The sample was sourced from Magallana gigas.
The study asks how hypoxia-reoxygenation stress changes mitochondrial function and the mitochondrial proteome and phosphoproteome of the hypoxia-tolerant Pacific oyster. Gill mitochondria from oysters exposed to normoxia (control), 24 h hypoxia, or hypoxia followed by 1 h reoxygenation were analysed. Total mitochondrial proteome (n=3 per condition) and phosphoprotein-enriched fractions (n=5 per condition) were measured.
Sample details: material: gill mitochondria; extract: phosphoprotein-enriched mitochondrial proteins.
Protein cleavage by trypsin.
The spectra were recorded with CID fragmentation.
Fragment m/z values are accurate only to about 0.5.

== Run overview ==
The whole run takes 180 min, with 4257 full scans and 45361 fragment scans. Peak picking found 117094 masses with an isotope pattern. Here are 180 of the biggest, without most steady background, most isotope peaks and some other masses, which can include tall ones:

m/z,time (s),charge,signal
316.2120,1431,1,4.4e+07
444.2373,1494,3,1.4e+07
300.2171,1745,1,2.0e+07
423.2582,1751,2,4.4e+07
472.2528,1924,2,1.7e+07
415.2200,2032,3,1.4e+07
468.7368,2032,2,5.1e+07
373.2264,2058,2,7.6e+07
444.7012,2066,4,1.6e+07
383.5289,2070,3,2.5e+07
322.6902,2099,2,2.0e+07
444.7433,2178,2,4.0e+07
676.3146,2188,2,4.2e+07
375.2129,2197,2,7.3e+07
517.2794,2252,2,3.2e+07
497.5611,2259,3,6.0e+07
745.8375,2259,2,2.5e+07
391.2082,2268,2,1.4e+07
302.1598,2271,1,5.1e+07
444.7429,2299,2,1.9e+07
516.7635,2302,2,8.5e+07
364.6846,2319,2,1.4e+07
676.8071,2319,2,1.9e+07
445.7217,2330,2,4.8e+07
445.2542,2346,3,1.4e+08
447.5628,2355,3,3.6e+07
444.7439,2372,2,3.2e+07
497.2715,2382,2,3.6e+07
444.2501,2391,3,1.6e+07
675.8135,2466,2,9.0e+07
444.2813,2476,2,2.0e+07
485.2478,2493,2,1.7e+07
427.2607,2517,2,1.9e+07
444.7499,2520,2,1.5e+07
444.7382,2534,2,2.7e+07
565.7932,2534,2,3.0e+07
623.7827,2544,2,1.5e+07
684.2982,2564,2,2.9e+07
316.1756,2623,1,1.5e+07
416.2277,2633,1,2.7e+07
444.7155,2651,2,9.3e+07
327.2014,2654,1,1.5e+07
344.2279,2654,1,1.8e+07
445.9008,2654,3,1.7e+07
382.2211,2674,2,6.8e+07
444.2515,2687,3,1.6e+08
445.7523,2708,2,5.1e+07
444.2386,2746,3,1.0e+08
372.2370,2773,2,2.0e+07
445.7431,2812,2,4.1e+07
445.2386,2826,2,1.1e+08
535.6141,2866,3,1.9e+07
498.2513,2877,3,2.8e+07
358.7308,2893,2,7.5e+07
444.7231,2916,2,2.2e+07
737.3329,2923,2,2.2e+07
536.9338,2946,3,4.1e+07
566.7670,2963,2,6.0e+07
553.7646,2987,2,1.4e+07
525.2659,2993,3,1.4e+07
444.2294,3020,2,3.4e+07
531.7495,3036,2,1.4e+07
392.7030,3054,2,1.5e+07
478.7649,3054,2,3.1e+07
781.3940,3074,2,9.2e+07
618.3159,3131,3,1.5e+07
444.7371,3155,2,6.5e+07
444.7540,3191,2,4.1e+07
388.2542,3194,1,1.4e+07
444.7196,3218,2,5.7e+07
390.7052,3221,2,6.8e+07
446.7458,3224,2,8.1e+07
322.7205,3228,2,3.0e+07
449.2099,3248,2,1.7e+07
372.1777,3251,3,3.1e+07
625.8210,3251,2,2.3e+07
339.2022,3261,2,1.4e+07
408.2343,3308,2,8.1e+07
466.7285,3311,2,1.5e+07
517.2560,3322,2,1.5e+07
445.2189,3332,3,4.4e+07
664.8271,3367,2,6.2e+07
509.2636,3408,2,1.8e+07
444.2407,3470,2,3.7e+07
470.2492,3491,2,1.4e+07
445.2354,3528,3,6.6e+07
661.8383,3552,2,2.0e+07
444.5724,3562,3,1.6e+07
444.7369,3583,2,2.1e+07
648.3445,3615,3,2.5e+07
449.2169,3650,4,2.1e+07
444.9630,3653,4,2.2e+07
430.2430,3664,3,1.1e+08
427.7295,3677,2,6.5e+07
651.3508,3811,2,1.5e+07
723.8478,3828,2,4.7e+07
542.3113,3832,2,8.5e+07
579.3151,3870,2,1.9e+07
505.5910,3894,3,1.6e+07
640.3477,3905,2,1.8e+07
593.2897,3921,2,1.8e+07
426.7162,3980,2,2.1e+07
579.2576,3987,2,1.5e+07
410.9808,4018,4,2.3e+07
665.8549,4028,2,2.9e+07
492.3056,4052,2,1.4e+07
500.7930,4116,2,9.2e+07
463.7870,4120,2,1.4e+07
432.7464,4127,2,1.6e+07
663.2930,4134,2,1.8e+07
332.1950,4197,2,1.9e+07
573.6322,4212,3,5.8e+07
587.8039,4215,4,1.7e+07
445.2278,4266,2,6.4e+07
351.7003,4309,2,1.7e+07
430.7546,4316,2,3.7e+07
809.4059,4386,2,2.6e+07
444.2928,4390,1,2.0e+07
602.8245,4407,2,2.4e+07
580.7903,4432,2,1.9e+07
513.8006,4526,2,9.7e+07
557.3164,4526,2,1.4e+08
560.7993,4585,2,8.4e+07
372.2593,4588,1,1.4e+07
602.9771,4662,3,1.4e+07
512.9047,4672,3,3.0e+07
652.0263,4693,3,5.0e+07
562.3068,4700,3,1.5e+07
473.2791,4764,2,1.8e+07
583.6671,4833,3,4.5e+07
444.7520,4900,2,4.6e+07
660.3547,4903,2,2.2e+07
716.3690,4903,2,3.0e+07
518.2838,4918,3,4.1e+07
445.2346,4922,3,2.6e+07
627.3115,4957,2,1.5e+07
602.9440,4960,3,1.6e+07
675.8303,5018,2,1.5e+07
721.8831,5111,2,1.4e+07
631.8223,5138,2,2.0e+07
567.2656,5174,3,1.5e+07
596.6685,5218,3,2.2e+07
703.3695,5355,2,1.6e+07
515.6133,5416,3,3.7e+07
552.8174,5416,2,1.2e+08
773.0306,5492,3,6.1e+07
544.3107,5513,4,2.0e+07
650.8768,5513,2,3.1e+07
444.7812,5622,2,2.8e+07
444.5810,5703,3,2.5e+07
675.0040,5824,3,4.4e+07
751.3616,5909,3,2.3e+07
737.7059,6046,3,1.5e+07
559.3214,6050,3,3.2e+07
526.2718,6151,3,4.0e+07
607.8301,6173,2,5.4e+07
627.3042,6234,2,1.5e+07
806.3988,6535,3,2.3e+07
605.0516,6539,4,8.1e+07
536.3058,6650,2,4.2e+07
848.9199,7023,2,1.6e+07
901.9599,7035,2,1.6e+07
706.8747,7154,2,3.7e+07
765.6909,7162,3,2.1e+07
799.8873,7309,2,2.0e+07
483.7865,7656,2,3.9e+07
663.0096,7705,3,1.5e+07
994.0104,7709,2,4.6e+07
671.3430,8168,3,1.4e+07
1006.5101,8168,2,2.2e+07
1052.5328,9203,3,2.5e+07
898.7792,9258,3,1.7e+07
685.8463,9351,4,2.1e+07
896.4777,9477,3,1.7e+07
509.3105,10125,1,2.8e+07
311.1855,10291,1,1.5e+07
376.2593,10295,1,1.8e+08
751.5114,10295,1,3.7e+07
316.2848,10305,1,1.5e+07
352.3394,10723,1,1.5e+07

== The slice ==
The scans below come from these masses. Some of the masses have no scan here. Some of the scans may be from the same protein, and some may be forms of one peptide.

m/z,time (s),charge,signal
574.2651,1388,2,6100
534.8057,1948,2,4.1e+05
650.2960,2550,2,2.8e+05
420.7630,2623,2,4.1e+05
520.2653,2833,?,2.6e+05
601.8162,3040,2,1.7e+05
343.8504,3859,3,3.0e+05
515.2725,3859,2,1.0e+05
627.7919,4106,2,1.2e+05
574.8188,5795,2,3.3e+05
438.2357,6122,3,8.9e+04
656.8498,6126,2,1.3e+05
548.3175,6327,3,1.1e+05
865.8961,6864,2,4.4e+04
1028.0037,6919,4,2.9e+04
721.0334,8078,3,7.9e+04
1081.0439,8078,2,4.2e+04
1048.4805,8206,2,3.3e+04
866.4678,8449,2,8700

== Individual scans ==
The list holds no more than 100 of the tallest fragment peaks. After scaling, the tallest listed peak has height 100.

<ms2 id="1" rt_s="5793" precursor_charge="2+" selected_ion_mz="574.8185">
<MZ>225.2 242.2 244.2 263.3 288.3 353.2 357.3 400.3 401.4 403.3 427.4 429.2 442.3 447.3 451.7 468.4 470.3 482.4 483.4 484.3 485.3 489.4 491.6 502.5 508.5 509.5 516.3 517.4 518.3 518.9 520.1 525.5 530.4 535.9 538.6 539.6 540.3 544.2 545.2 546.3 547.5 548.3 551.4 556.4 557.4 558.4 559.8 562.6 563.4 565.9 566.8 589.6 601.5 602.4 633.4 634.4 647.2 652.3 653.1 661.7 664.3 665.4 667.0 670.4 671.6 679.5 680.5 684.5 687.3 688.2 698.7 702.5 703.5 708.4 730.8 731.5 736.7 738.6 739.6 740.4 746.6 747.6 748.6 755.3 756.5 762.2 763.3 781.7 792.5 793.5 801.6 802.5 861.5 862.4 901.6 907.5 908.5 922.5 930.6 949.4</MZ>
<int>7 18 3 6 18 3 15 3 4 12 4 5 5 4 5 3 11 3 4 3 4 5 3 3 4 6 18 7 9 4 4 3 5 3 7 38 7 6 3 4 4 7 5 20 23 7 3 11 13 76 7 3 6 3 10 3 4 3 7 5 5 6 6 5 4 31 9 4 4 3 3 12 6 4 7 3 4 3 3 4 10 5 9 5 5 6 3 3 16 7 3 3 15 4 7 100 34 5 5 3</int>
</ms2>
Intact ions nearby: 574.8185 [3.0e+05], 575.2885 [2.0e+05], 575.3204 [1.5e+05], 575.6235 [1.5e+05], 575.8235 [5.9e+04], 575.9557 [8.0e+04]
Ions assigned: 288.3: y2 +LR, 403.3: y3 +D, 516.3: y4 +I, 679.5: y5 +Y, 792.5: y6 +L, 907.5: y7 +D, 518.3: y8^2 +Q, 242.2: b2 +IQ, 357.3: b3 +D, 470.3: b4 +L, 633.4: b5 +Y, 746.6: b6 +I, 861.5: b7 +D, 225.2: b2-NH3, 565.9: parent-H2O^2, 517.4: y4 iso1, 634.4: b5 iso1, 680.5: y5 iso1, 747.6: b6 iso1, 793.5: y6 iso1, 862.4: b7 iso1, 908.5: y7 iso1
Top candidate: IQDLYIDLR (99%)
From: Spectrin beta chain (CGI_10013845, K1QFR9, Magallana gigas)

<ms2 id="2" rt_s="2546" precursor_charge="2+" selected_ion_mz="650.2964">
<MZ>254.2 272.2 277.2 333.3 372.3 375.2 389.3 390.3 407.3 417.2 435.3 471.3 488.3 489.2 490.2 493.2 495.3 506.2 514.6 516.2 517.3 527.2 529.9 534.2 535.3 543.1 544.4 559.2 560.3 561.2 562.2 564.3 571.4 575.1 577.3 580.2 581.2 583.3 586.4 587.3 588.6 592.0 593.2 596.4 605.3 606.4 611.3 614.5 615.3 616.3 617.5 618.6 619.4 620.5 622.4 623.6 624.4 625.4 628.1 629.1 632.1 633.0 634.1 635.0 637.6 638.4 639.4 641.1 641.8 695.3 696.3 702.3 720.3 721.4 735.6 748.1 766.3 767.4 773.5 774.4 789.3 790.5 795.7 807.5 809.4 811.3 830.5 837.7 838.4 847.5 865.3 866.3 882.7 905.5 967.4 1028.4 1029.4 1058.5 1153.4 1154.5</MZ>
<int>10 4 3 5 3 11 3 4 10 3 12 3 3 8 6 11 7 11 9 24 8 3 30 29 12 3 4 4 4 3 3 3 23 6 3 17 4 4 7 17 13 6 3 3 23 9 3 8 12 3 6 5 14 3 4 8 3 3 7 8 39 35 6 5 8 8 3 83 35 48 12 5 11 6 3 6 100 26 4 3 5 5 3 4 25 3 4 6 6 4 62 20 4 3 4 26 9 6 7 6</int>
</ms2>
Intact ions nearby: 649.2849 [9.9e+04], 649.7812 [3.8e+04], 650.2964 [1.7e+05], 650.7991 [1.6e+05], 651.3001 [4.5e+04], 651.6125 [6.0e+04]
Ions assigned: 333.3: y3 +GEK, 493.2: y4 +C(cam), 580.2: y5 +S, 695.3: y6 +D, 766.3: y7 +A, 865.3: y8 +V, 1028.4: y9 +Y, 571.4: y10^2 +L, 272.2: b3 +GTL, 435.3: b4 +Y, 534.2: b5 +V, 605.3: b6 +A, 720.3: b7 +D, 807.5: b8 +S, 967.4: b9 +C(cam), 254.2: b3-H2O, 417.2: b4-H2O, 516.2: b5-H2O, 587.3: b6-H2O, 702.3: b7-H2O, 407.3: a4, 506.2: a5, 641.1: parent-H2O^2, 535.3: b5 iso1, 581.2: y5 iso1, 606.4: b6 iso1, 696.3: y6 iso1, 721.4: b7 iso1, 767.4: y7 iso1, 866.3: y8 iso1, 1029.4: y9 iso1
Top candidate: GTLYVADSC(cam)GEK (99%)
From: Uncharacterized protein (CGI_10005850, K1PNX4, Magallana gigas)

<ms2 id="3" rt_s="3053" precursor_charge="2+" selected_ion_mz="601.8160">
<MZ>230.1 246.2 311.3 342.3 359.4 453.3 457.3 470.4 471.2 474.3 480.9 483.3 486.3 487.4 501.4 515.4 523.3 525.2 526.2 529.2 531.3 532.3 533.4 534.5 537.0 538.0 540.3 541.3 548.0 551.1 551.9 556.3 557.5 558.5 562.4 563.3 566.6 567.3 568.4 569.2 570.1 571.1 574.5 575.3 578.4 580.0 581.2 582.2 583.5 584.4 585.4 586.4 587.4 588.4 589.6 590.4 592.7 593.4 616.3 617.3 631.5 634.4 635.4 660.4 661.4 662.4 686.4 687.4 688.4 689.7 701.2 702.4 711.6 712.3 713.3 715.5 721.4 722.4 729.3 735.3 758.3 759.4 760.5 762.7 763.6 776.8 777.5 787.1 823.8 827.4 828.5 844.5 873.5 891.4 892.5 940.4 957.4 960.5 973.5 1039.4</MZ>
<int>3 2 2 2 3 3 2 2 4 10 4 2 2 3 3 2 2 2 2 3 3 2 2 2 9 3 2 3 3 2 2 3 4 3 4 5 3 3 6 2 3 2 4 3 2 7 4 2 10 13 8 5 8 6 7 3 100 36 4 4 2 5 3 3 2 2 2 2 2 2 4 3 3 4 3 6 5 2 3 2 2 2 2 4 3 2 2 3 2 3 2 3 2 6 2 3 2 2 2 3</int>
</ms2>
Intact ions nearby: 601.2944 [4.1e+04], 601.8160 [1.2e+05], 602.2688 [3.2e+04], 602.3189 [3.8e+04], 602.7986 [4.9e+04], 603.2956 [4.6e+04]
Ions assigned: 246.2: y2 +VK, 474.3: y4 +DI, 587.4: y5 +I, 715.5: y6 +Q, 973.5: y8 +EE, 230.1: b2 +QT, 616.3: b5 +EEQ, 729.3: b6 +I, 471.2: b4-NH3, 712.3: b6-NH3, 592.7: parent-H2O^2
Top candidate: QTEEQIDIVK (99%)
From: Spectrin beta chain (CGI_10013845, K1QFR9, Magallana gigas)

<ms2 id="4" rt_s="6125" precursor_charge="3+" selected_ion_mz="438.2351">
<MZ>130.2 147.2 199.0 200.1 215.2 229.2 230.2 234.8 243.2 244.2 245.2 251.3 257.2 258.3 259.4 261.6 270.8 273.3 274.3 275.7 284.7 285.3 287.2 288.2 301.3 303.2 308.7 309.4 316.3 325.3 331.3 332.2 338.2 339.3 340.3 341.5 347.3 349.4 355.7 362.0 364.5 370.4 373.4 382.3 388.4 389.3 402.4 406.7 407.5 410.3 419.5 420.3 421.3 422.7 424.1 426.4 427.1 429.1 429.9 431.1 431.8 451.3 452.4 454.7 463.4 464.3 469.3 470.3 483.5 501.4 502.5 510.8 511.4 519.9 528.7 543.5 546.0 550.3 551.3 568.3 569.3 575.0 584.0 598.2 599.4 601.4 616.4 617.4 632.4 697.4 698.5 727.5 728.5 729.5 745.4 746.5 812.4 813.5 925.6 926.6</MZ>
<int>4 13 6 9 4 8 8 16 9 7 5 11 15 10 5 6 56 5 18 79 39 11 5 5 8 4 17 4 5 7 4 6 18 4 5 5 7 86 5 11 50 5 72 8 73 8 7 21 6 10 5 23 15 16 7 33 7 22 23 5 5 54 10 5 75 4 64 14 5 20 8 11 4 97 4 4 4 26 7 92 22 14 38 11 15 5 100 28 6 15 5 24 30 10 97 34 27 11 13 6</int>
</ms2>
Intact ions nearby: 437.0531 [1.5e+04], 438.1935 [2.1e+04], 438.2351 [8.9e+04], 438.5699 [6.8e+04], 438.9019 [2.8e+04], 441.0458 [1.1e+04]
Ions assigned: 147.2: y1 +K, 388.4: y3 +LQ, 501.4: y4 +L, 616.4: y5 +D, 308.7: y5^2, 745.4: y6 +E, 373.4: y6^2, 422.7: y7^2 +V, 382.3: b3 +HLM, 469.3: b4 +S, 568.3: b5 +V, 284.7: b5^2, 697.4: b6 +E, 349.4: b6^2, 812.4: b7 +D, 406.7: b7^2, 925.6: b8 +L, 463.4: b8^2, 519.9: b9^2 +L, 584.0: b10^2 +Q, 550.3: b5-H2O, 275.7: b5-H2O^2, 510.8: b9-H2O^2, 575.0: b10-H2O^2, 251.3: b2 or y4^2, 389.3: y3 iso1, 470.3: b4 iso1, 502.5: y4 iso1, 551.3: b5-H2O iso1, 569.3: b5 iso1, 617.4: y5 iso1, 698.5: b6 iso1, 746.5: y6 iso1, 813.5: b7 iso1, 926.6: b8 iso1
Top candidate: HLMSVEDLLQK (99%)
From: Spectrin beta chain (CGI_10013845, K1QFR9, Magallana gigas)

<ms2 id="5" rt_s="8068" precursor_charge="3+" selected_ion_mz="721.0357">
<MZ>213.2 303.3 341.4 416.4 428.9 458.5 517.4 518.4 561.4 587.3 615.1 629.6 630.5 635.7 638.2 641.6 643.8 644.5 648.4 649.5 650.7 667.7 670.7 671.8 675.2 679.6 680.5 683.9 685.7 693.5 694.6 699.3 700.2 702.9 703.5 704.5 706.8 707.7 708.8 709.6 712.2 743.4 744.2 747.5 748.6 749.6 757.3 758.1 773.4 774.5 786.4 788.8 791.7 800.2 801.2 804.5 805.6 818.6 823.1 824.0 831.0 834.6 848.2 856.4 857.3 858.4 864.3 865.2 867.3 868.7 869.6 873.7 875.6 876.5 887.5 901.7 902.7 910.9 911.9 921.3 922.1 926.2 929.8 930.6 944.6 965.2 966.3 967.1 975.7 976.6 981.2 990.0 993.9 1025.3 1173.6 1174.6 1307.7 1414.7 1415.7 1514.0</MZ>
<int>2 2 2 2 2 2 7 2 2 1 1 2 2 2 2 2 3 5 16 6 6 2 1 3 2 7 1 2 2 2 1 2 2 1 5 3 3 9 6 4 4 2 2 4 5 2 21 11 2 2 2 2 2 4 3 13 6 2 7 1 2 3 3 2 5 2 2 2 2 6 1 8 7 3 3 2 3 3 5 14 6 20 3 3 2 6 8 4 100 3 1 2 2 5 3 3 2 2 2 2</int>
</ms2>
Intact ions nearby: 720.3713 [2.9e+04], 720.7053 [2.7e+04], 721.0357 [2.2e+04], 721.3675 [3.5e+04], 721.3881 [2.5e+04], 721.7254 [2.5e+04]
Ions assigned: 416.4: y3 +LQR, 517.4: y4 +T, 648.4: y5 +M, 747.5: y6 +V, 804.5: y7 +G, 875.6: y8 +A, 887.5: b8, 1173.6: b11 +GND, 643.8: b12^2 +L, 679.6: b13^2 +A, 707.7: b14^2 +G, 757.3: b15^2 +V, 823.1: b16^2 +M, 873.7: b17^2 +T, 786.4: y7-H2O, 966.3: y18-H2O^2, 921.3: b18-H2O^2, 518.4: y4 iso1, 649.5: y5 iso1, 805.6: y7 iso1, 876.5: y8 iso1, 1174.6: b11 iso1
Top candidate: VIESTDELGNDLAGVMTLQR (90%)
From: Spectrin beta chain (CGI_10013845, K1QFR9, Magallana gigas)

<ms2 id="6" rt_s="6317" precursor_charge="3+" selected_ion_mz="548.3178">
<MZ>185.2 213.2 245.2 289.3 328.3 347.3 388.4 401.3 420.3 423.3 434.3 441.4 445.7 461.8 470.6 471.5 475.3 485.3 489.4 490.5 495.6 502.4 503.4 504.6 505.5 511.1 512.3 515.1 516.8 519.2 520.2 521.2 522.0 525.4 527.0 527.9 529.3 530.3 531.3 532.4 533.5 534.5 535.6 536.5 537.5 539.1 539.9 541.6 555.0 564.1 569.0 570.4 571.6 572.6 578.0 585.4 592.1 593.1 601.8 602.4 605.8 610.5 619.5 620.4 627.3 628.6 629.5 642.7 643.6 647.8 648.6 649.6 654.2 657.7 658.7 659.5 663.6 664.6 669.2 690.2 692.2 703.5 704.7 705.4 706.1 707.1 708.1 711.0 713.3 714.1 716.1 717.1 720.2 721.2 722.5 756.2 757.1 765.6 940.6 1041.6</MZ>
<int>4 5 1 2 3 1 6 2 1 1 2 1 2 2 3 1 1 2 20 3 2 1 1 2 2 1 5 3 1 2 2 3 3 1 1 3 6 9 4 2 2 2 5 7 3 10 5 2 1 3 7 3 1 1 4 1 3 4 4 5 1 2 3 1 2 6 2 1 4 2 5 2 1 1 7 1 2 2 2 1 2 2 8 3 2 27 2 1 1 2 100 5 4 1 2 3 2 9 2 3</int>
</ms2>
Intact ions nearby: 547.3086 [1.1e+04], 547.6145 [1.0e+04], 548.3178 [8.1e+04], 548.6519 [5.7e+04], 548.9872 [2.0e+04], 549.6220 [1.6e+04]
Ions assigned: 388.4: y3 +VNR, 489.4: y4 +T, 602.4: y5 +I, 703.5: y6 +T, 716.1: y12^2, 765.6: y13^2 +V, 213.2: b2 +IV, 328.3: b3 +D, 570.4: b5 +LE, 1041.6: b9, 578.0: b10^2 +I, 628.6: b11^2 +T, 707.1: y12-H2O^2, 185.2: a2, 490.5: y4 iso1
Top candidate: IVDLEKLETITVNR (99%)
From: Cilia-and flagella-associated protein 44 (A0A8W8KXQ6, Magallana gigas)

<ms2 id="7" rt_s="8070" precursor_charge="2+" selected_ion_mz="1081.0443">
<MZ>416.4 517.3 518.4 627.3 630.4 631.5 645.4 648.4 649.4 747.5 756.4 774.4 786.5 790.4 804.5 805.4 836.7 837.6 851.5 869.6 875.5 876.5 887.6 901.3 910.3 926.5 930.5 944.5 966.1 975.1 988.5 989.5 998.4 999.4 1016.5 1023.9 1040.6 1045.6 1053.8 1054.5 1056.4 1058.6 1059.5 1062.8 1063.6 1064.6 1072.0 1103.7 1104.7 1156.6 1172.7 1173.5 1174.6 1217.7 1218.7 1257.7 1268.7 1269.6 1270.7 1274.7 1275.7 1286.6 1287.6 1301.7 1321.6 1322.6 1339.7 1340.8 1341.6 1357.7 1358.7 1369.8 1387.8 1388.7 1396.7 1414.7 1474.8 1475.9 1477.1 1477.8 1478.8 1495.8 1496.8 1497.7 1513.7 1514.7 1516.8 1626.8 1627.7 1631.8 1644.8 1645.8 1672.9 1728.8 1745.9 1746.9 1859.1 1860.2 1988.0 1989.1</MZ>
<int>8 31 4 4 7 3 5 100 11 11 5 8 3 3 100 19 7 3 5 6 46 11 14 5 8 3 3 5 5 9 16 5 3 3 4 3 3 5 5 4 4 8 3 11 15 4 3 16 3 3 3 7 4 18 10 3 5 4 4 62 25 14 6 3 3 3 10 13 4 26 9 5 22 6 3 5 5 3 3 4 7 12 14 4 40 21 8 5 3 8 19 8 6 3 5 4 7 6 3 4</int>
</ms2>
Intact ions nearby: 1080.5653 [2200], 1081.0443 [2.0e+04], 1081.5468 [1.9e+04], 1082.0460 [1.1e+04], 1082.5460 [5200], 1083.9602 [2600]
The same neutral mass as scan 5, in a different charge state and at about the same time. Recurring here: scan 5's b8, b11, y3, y4, y5, y6, y7 and y8.
Ions assigned: 416.4: y3 +LQR, 517.3: y4 +T, 648.4: y5 +M, 747.5: y6 +V, 804.5: y7 +G, 875.5: y8 +A, 988.5: y9 +L, 1103.7: y10 +D, 1217.7: y11 +N, 1274.7: y12 +G, 1387.8: y13 +L, 1516.8: y14 +E, 1631.8: y15 +D, 910.3: y17^2 +ST, 975.1: y18^2 +E, 645.4: b6, 774.4: b7 +E, 887.6: b8 +L, 944.5: b9 +G, 1058.6: b10 +N, 1173.5: b11 +D, 1286.6: b12 +L, 1357.7: b13 +A, 1414.7: b14 +G, 1513.7: b15 +V, 1644.8: b16 +M, 1745.9: b17 +T, 630.4: y5-H2O, 786.5: y7-H2O, 1257.7: y12-NH3, 1369.8: y13-H2O, 627.3: b6-H2O, 756.4: b7-H2O, 869.6: b8-H2O, 926.5: b9-H2O, 1040.6: b10-H2O, 1156.6: b11-NH3, 1268.7: b12-H2O, 1339.7: b13-H2O, 1340.8: b13-NH3, 1396.7: b14-H2O, 1495.8: b15-H2O, 1496.8: b15-NH3, 1626.8: b16-H2O, 1728.8: b17-NH3, 1072.0: parent-H2O^2, 518.4: y4 iso1, 649.4: y5 iso1, 805.4: y7 iso1, 876.5: y8 iso1, 989.5: y9 iso1, 1059.5: b10 iso1, 1104.7: y10 iso1, 1174.6: b11 iso1, 1218.7: y11 iso1, 1275.7: y12 iso1, 1287.6: b12 iso1, 1341.6: b13-NH3 iso1, 1358.7: b13 iso1, 1388.7: y13 iso1, 1497.7: b15-NH3 iso1, 1514.7: b15 iso1, 1627.7: b16-H2O iso1, 1645.8: b16 iso1, 1746.9: b17 iso1
Top candidate: VIESTDELGNDLAGVMTLQR (99%)
From: Spectrin beta chain (CGI_10013845, K1QFR9, Magallana gigas)

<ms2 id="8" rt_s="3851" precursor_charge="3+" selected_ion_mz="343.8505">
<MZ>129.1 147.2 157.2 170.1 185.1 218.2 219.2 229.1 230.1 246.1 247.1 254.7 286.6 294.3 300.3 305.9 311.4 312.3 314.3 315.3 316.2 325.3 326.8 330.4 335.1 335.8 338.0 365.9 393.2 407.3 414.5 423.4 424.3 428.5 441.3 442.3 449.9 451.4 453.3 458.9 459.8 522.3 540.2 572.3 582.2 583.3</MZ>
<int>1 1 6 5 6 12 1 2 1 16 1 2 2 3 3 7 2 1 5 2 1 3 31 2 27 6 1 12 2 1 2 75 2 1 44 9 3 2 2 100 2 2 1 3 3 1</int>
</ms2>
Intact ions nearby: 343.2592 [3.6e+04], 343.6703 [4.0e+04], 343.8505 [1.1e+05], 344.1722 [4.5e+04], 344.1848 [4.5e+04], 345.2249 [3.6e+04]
Ions assigned: 294.3: y2 +FK, 522.3: y4 +DL, 330.4: y5^2 +H, 365.9: y6^2 +A, 423.4: y7^2 +D, 458.9: y8^2 +A, 185.1: b2 +LA, 300.3: b3 +D, 157.2: a2
Top candidate: LADAHDLFK (99%)
From: Spectrin beta chain (CGI_10013845, K1QFR9, Magallana gigas)

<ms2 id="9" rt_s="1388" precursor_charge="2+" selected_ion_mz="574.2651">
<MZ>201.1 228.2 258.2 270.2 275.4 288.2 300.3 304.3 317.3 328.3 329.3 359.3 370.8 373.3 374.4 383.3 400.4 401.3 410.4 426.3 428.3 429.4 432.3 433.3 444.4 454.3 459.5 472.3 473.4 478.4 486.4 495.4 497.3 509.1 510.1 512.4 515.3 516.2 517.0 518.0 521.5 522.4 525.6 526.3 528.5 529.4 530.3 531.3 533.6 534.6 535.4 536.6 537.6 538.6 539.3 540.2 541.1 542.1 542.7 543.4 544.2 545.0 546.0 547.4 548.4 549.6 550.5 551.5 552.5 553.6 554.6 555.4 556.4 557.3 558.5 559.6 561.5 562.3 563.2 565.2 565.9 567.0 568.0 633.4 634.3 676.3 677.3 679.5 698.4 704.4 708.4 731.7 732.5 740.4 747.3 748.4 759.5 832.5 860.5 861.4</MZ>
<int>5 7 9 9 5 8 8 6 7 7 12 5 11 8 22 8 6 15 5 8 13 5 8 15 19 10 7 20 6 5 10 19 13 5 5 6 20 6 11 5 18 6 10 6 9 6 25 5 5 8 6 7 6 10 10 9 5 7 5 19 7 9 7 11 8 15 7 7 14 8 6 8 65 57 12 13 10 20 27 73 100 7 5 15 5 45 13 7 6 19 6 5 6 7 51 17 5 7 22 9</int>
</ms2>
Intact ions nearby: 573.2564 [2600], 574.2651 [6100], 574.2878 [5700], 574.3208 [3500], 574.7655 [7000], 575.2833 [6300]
Ions assigned: 304.3: y2 +ER, 433.3: y3 +E, 562.3: y4 +E, 676.3: y5 +N, 747.3: y6 +A, 374.4: y6^2, 860.5: y7 +L, 495.4: y8^2 +E, 288.2: b3 +ASE, 401.3: b4 +L, 472.3: b5 +A, 270.2: b3-H2O, 454.3: b5-H2O, 698.4: b7-NH3, 373.3: a4, 565.2: parent-H2O^2, 473.4: b5 iso1, 677.3: y5 iso1, 748.4: y6 iso1, 861.4: y7 iso1
Top candidate: ASELANEEER (99%)
From: UspA domain-containing protein (CGI_10026502, K1RAY4, Magallana gigas)

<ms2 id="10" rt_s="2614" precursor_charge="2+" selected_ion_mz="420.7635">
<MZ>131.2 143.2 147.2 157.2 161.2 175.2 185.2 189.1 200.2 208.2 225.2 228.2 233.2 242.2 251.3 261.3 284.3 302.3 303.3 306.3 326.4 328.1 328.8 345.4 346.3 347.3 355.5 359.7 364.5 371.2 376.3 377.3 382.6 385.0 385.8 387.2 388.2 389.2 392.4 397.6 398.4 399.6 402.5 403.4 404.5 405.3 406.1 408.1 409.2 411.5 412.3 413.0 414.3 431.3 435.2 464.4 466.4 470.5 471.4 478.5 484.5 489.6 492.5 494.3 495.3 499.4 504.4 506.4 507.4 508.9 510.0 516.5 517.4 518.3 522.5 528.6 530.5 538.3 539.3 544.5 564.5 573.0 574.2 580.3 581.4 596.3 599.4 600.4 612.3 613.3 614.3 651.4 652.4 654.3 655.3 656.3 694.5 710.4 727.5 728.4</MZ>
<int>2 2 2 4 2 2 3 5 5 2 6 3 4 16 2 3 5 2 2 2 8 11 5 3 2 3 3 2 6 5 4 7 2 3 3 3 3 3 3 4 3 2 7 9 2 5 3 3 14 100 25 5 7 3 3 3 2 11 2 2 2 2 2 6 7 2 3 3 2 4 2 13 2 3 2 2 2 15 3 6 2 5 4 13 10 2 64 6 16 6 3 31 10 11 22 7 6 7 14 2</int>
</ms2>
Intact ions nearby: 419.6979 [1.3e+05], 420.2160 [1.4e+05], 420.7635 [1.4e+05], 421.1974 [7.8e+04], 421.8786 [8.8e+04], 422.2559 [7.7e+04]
Ions assigned: 470.5: y4, 599.4: y5 +E, 727.5: y6 +Q, 242.2: b2 +IQ, 371.2: b3 +E, 694.5: b6 +PLI, 710.4: y6-NH3, 225.2: b2-NH3, 411.5: parent-H2O^2, 471.4: y4 iso1, 600.4: y5 iso1, 728.4: y6 iso1
Top candidate: IQEPLIK (45%) or none of these (55%)
From: Spectrin beta chain (CGI_10013845, K1QFR9, Magallana gigas), if the peptide is right

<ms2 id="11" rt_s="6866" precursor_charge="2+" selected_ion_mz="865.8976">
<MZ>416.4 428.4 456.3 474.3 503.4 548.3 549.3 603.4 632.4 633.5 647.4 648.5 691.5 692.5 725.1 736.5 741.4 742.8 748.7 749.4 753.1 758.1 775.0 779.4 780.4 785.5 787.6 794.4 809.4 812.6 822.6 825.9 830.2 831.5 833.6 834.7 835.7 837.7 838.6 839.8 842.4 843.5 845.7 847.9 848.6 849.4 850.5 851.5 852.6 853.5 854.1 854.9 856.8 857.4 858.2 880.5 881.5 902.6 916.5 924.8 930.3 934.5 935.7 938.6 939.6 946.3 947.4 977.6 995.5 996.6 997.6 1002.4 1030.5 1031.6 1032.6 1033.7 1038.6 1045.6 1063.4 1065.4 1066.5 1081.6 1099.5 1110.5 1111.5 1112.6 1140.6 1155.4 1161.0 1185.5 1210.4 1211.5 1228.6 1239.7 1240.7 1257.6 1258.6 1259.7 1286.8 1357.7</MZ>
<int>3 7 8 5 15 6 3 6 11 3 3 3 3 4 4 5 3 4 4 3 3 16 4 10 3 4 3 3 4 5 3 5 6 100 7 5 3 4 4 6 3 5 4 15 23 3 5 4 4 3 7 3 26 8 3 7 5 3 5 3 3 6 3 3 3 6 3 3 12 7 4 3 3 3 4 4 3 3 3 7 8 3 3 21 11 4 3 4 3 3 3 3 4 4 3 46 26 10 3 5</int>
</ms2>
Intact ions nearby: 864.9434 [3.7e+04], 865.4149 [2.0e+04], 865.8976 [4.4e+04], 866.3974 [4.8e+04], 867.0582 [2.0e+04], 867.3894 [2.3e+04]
Ions assigned: 416.4: y3 +LQR, 503.4: y4 +S, 632.4: y5 +E, 779.4: y6 +F, 880.5: y7 +T, 995.5: y8 +D, 1110.5: y9 +D, 1257.6: y10 +F, 758.1: y13^2 +TGV, 474.3: b5, 1099.5: b10, 1228.6: b11 +E, 977.6: y8-H2O, 456.3: b5-H2O, 603.4: b6-H2O, 934.5: b9-H2O, 1081.6: b10-H2O, 856.8: parent-H2O^2, 633.5: y5 iso1, 780.4: y6 iso1, 881.5: y7 iso1, 996.6: y8 iso1, 1111.5: y9 iso1, 1258.6: y10 iso1
Top candidate: ESTGVFDDTFESLQR (99%)
From: Uncharacterized protein (A0A8W8KFG6, Magallana gigas)

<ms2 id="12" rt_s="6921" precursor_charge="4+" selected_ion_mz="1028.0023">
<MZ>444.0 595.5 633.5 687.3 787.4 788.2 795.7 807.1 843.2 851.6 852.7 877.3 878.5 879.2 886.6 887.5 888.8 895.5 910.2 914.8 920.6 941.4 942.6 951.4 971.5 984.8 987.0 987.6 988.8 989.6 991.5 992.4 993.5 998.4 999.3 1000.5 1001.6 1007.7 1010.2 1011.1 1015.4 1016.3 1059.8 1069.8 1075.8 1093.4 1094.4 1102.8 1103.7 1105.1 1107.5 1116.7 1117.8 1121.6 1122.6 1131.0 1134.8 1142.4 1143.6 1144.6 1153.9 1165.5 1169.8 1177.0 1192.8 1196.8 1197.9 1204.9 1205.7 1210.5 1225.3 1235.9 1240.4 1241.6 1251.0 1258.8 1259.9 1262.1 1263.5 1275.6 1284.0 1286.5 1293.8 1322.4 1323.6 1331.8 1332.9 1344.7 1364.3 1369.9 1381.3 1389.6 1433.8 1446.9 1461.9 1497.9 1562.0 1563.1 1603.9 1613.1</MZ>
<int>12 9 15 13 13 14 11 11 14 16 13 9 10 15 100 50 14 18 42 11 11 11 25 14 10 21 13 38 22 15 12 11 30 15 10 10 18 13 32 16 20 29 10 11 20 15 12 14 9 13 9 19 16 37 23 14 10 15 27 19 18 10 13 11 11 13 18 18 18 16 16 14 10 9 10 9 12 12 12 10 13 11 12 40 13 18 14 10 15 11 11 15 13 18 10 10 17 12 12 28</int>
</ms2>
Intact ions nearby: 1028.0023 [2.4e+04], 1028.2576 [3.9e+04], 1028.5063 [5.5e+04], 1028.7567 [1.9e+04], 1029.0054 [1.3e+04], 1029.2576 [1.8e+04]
Ions assigned: 633.5: y5, 886.6: y8 +PGV, 444.0: y8^2, 987.6: y9 +T, 1116.7: y10 +E, 1105.1: y20^2, 1204.9: y22^2 +AQ, 1389.6: y25^2 +NQQ, 1007.7: b10, 1121.6: b11 +N, 1331.8: b13 +PL, 851.6: b16^2 +NQQ, 1102.8: b21^2, 1562.0: b29^2, 887.5: y8 iso1, 988.8: y9 iso1, 1117.8: y10 iso1, 1122.6: b11 iso1
Top candidate: VIILSDGHATNPLNQQAQESSTDETSQQETPGVIEMIK (90%)
From: Nicotinamide riboside kinase 1 (CGI_10020847, K1QMW5, Magallana gigas)

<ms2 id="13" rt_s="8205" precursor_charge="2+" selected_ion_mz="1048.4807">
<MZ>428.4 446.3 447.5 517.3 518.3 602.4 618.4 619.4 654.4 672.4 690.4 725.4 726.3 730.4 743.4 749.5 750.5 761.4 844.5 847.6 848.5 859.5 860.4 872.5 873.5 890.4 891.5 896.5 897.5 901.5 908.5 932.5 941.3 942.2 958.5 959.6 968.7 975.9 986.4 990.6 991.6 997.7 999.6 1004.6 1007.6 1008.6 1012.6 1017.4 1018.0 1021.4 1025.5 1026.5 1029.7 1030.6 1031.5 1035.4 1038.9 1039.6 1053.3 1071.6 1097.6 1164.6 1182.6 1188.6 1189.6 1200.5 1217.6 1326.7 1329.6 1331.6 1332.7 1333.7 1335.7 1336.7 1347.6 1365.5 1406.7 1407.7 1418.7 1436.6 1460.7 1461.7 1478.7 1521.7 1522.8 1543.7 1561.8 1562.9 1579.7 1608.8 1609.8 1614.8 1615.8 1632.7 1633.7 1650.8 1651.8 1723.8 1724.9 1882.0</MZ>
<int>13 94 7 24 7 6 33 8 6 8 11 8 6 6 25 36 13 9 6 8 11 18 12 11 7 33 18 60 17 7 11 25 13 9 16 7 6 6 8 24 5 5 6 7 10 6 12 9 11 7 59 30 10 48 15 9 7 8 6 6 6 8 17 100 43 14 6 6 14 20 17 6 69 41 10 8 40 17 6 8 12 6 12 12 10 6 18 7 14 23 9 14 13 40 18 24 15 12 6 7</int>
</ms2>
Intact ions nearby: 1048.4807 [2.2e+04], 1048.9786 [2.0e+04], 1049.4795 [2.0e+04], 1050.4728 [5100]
Ions assigned: 446.3: y4, 517.3: y5 +A, 618.4: y6 +T, 749.5: y7 +M, 896.5: y8 +F, 1025.5: y9 +E, 1188.6: y10 +Y, 1335.7: y11 +F, 1406.7: y12 +A, 1521.7: y13 +D, 1608.8: y14 +S, 1723.8: y15 +D, 1882.0: y17 +GT, 690.4: b7, 761.4: b8 +A, 908.5: b9 +F, 1071.6: b10 +Y, 1200.5: b11 +E, 1347.6: b12 +F, 1478.7: b13 +M, 1579.7: b14 +T, 1650.8: b15 +A, 1007.6: y9-H2O, 932.5: y17-H2O^2, 672.4: b7-H2O, 743.4: b8-H2O, 890.4: b9-H2O, 1182.6: b11-H2O, 1329.6: b12-H2O, 1460.7: b13-H2O, 1561.8: b14-H2O, 1632.7: b15-H2O, 1039.6: parent-H2O^2, 447.5: y4 iso1, 518.3: y5 iso1, 619.4: y6 iso1, 750.5: y7 iso1, 891.5: b9-H2O iso1, 897.5: y8 iso1, 1026.5: y9 iso1, 1189.6: y10 iso1, 1336.7: y11 iso1, 1407.7: y12 iso1, 1522.8: y13 iso1, 1562.9: b14-H2O iso1, 1609.8: y14 iso1, 1633.7: b15-H2O iso1, 1651.8: b15 iso1, 1724.9: y15 iso1
Top candidate: TLGTDSDAFYEFMTAPTTK (99%)
From: Pyridine nucleotide-disulfide oxidoreductase domain-containing protein 2 (A0A8W8IF88, Magallana gigas)

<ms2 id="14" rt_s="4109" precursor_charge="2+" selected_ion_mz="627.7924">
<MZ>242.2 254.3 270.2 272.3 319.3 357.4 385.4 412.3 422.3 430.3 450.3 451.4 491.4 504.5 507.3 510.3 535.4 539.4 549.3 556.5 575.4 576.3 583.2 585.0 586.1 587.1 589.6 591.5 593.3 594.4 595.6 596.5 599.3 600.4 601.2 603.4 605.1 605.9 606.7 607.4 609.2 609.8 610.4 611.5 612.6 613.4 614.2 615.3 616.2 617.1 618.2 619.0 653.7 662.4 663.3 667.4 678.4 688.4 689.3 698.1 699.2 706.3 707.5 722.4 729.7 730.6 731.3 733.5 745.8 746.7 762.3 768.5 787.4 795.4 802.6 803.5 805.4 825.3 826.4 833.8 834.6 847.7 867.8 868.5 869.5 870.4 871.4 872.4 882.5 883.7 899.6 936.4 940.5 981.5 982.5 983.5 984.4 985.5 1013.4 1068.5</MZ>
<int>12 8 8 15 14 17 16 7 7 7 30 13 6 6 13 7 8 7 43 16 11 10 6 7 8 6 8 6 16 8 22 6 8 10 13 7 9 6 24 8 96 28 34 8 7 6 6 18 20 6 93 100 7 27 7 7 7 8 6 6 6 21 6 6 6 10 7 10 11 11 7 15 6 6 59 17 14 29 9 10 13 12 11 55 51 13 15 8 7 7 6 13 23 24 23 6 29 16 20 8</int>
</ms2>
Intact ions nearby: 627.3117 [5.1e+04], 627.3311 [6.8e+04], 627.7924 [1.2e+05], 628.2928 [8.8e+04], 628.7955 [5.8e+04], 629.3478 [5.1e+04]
Ions assigned: 319.3: y3 +GSR, 450.3: y4 +M, 549.3: y5 +V, 662.4: y6 +I, 825.3: y7 +Y, 940.5: y8 +D, 1068.5: y10 +GA, 599.3: y11^2 +E, 430.3: b5, 593.3: b6 +Y, 706.3: b7 +I, 805.4: b8 +V, 936.4: b9 +M, 412.3: b5-H2O, 688.4: b7-H2O, 787.4: b8-H2O, 619.0: parent-H2O^2, 594.4: b6 iso1, 663.3: y6 iso1, 707.5: b7 iso1, 826.4: y7 iso1
Top candidate: GEGADYIVMGSR (99%)
From: UspA domain-containing protein (CGI_10026502, K1RAY4, Magallana gigas)

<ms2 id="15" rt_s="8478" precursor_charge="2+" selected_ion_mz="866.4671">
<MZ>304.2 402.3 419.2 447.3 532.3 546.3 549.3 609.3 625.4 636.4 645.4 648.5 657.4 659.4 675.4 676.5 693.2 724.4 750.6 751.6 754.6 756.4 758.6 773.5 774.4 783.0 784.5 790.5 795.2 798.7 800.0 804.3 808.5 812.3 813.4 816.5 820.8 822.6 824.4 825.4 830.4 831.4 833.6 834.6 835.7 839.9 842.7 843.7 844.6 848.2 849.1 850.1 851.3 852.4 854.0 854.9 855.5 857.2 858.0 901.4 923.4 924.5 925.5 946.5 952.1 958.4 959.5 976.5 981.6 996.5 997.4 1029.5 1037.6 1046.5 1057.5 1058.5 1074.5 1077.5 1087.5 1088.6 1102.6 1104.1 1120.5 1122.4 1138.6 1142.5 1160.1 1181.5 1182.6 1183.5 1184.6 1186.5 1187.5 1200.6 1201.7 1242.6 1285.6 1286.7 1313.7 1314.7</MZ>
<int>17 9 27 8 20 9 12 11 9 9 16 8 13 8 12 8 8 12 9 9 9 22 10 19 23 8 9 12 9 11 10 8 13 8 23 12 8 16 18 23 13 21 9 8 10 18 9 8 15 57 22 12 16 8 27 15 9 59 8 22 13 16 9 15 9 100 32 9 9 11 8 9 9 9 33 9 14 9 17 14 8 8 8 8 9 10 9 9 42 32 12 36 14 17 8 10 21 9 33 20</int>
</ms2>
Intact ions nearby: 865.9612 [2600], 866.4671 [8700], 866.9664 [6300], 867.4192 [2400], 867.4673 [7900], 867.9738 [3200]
Ions assigned: 304.2: y2 +ER, 532.3: y4 +ID, 645.4: y5 +L, 773.5: y6 +Q, 901.4: y7 +Q, 958.4: y8 +G, 1057.5: y9 +V, 1186.5: y10 +E, 1285.6: y11 +V, 693.2: y12^2 +V, 447.3: b4, 546.3: b5 +V, 675.4: b6 +E, 774.4: b7 +V, 831.4: b8 +G, 1087.5: b10 +QQ, 1200.6: b11 +L, 1313.7: b12 +I, 756.4: b7-H2O, 813.4: b8-H2O, 1182.6: b11-H2O, 419.2: y3 or a4, 857.2: parent-H2O^2, 1058.5: y9 iso1, 1088.6: b10 iso1, 1183.5: b11-H2O iso1, 1187.5: y10 iso1, 1201.7: b11 iso1, 1286.7: y11 iso1, 1314.7: b12 iso1
Top candidate: IFSVVEVGQQLIDER (99%)
From: Spectrin beta chain (CGI_10013845, K1QFR9, Magallana gigas)

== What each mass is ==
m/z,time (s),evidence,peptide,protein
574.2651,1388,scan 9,ASELANEEER,UspA domain-containing protein (K1RAY4)
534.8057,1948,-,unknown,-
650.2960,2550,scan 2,GTLYVADSC(cam)GEK,Uncharacterized protein (K1PNX4)
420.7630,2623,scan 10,IQEPLIK (only a guess),"Spectrin beta chain (K1QFR9), if the peptide is right"
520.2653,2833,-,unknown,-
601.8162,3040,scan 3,QTEEQIDIVK,Spectrin beta chain (K1QFR9)
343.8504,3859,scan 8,LADAHDLFK,Spectrin beta chain (K1QFR9)
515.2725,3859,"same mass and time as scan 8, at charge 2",LADAHDLFK,Spectrin beta chain (K1QFR9)
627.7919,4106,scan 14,GEGADYIVMGSR,UspA domain-containing protein (K1RAY4)
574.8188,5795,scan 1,IQDLYIDLR,Spectrin beta chain (K1QFR9)
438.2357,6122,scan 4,HLMSVEDLLQK,Spectrin beta chain (K1QFR9)
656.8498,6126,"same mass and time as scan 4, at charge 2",HLMSVEDLLQK,Spectrin beta chain (K1QFR9)
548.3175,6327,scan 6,IVDLEKLETITVNR,Cilia-and flagella-associated protein 44 (A0A8W8KXQ6)
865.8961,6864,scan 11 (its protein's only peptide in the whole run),ESTGVFDDTFESLQR,Uncharacterized protein (A0A8W8KFG6) (rests on one peptide)
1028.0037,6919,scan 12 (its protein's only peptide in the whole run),VIILSDGHATNPLNQQAQESSTDETSQQETPGVIEMIK,Nicotinamide riboside kinase 1 (K1QMW5) (rests on one peptide)
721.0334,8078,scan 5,VIESTDELGNDLAGVMTLQR,Spectrin beta chain (K1QFR9)
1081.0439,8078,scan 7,VIESTDELGNDLAGVMTLQR,Spectrin beta chain (K1QFR9)
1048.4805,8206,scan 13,TLGTDSDAFYEFMTAPTTK,Pyridine nucleotide-disulfide oxidoreductase domain-containing protein 2 (A0A8W8IF88)
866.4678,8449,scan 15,IFSVVEVGQQLIDER,Spectrin beta chain (K1QFR9)

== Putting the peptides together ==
- Scans 1, 3, 4, 5, 7, 8 and 15: 6 peptides of Spectrin beta chain (CGI_10013845, K1QFR9, Magallana gigas). These scans cover residues 66-74, 550-560, 972-991, 1538-1552, 1903-1911 and 2086-2095 of its 2419 residues. Scan 10 may belong here too.
- Scans 9 and 14: 2 peptides of UspA domain-containing protein (CGI_10026502, K1RAY4, Magallana gigas). These scans cover residues 67-76 and 115-126 of its 162 residues.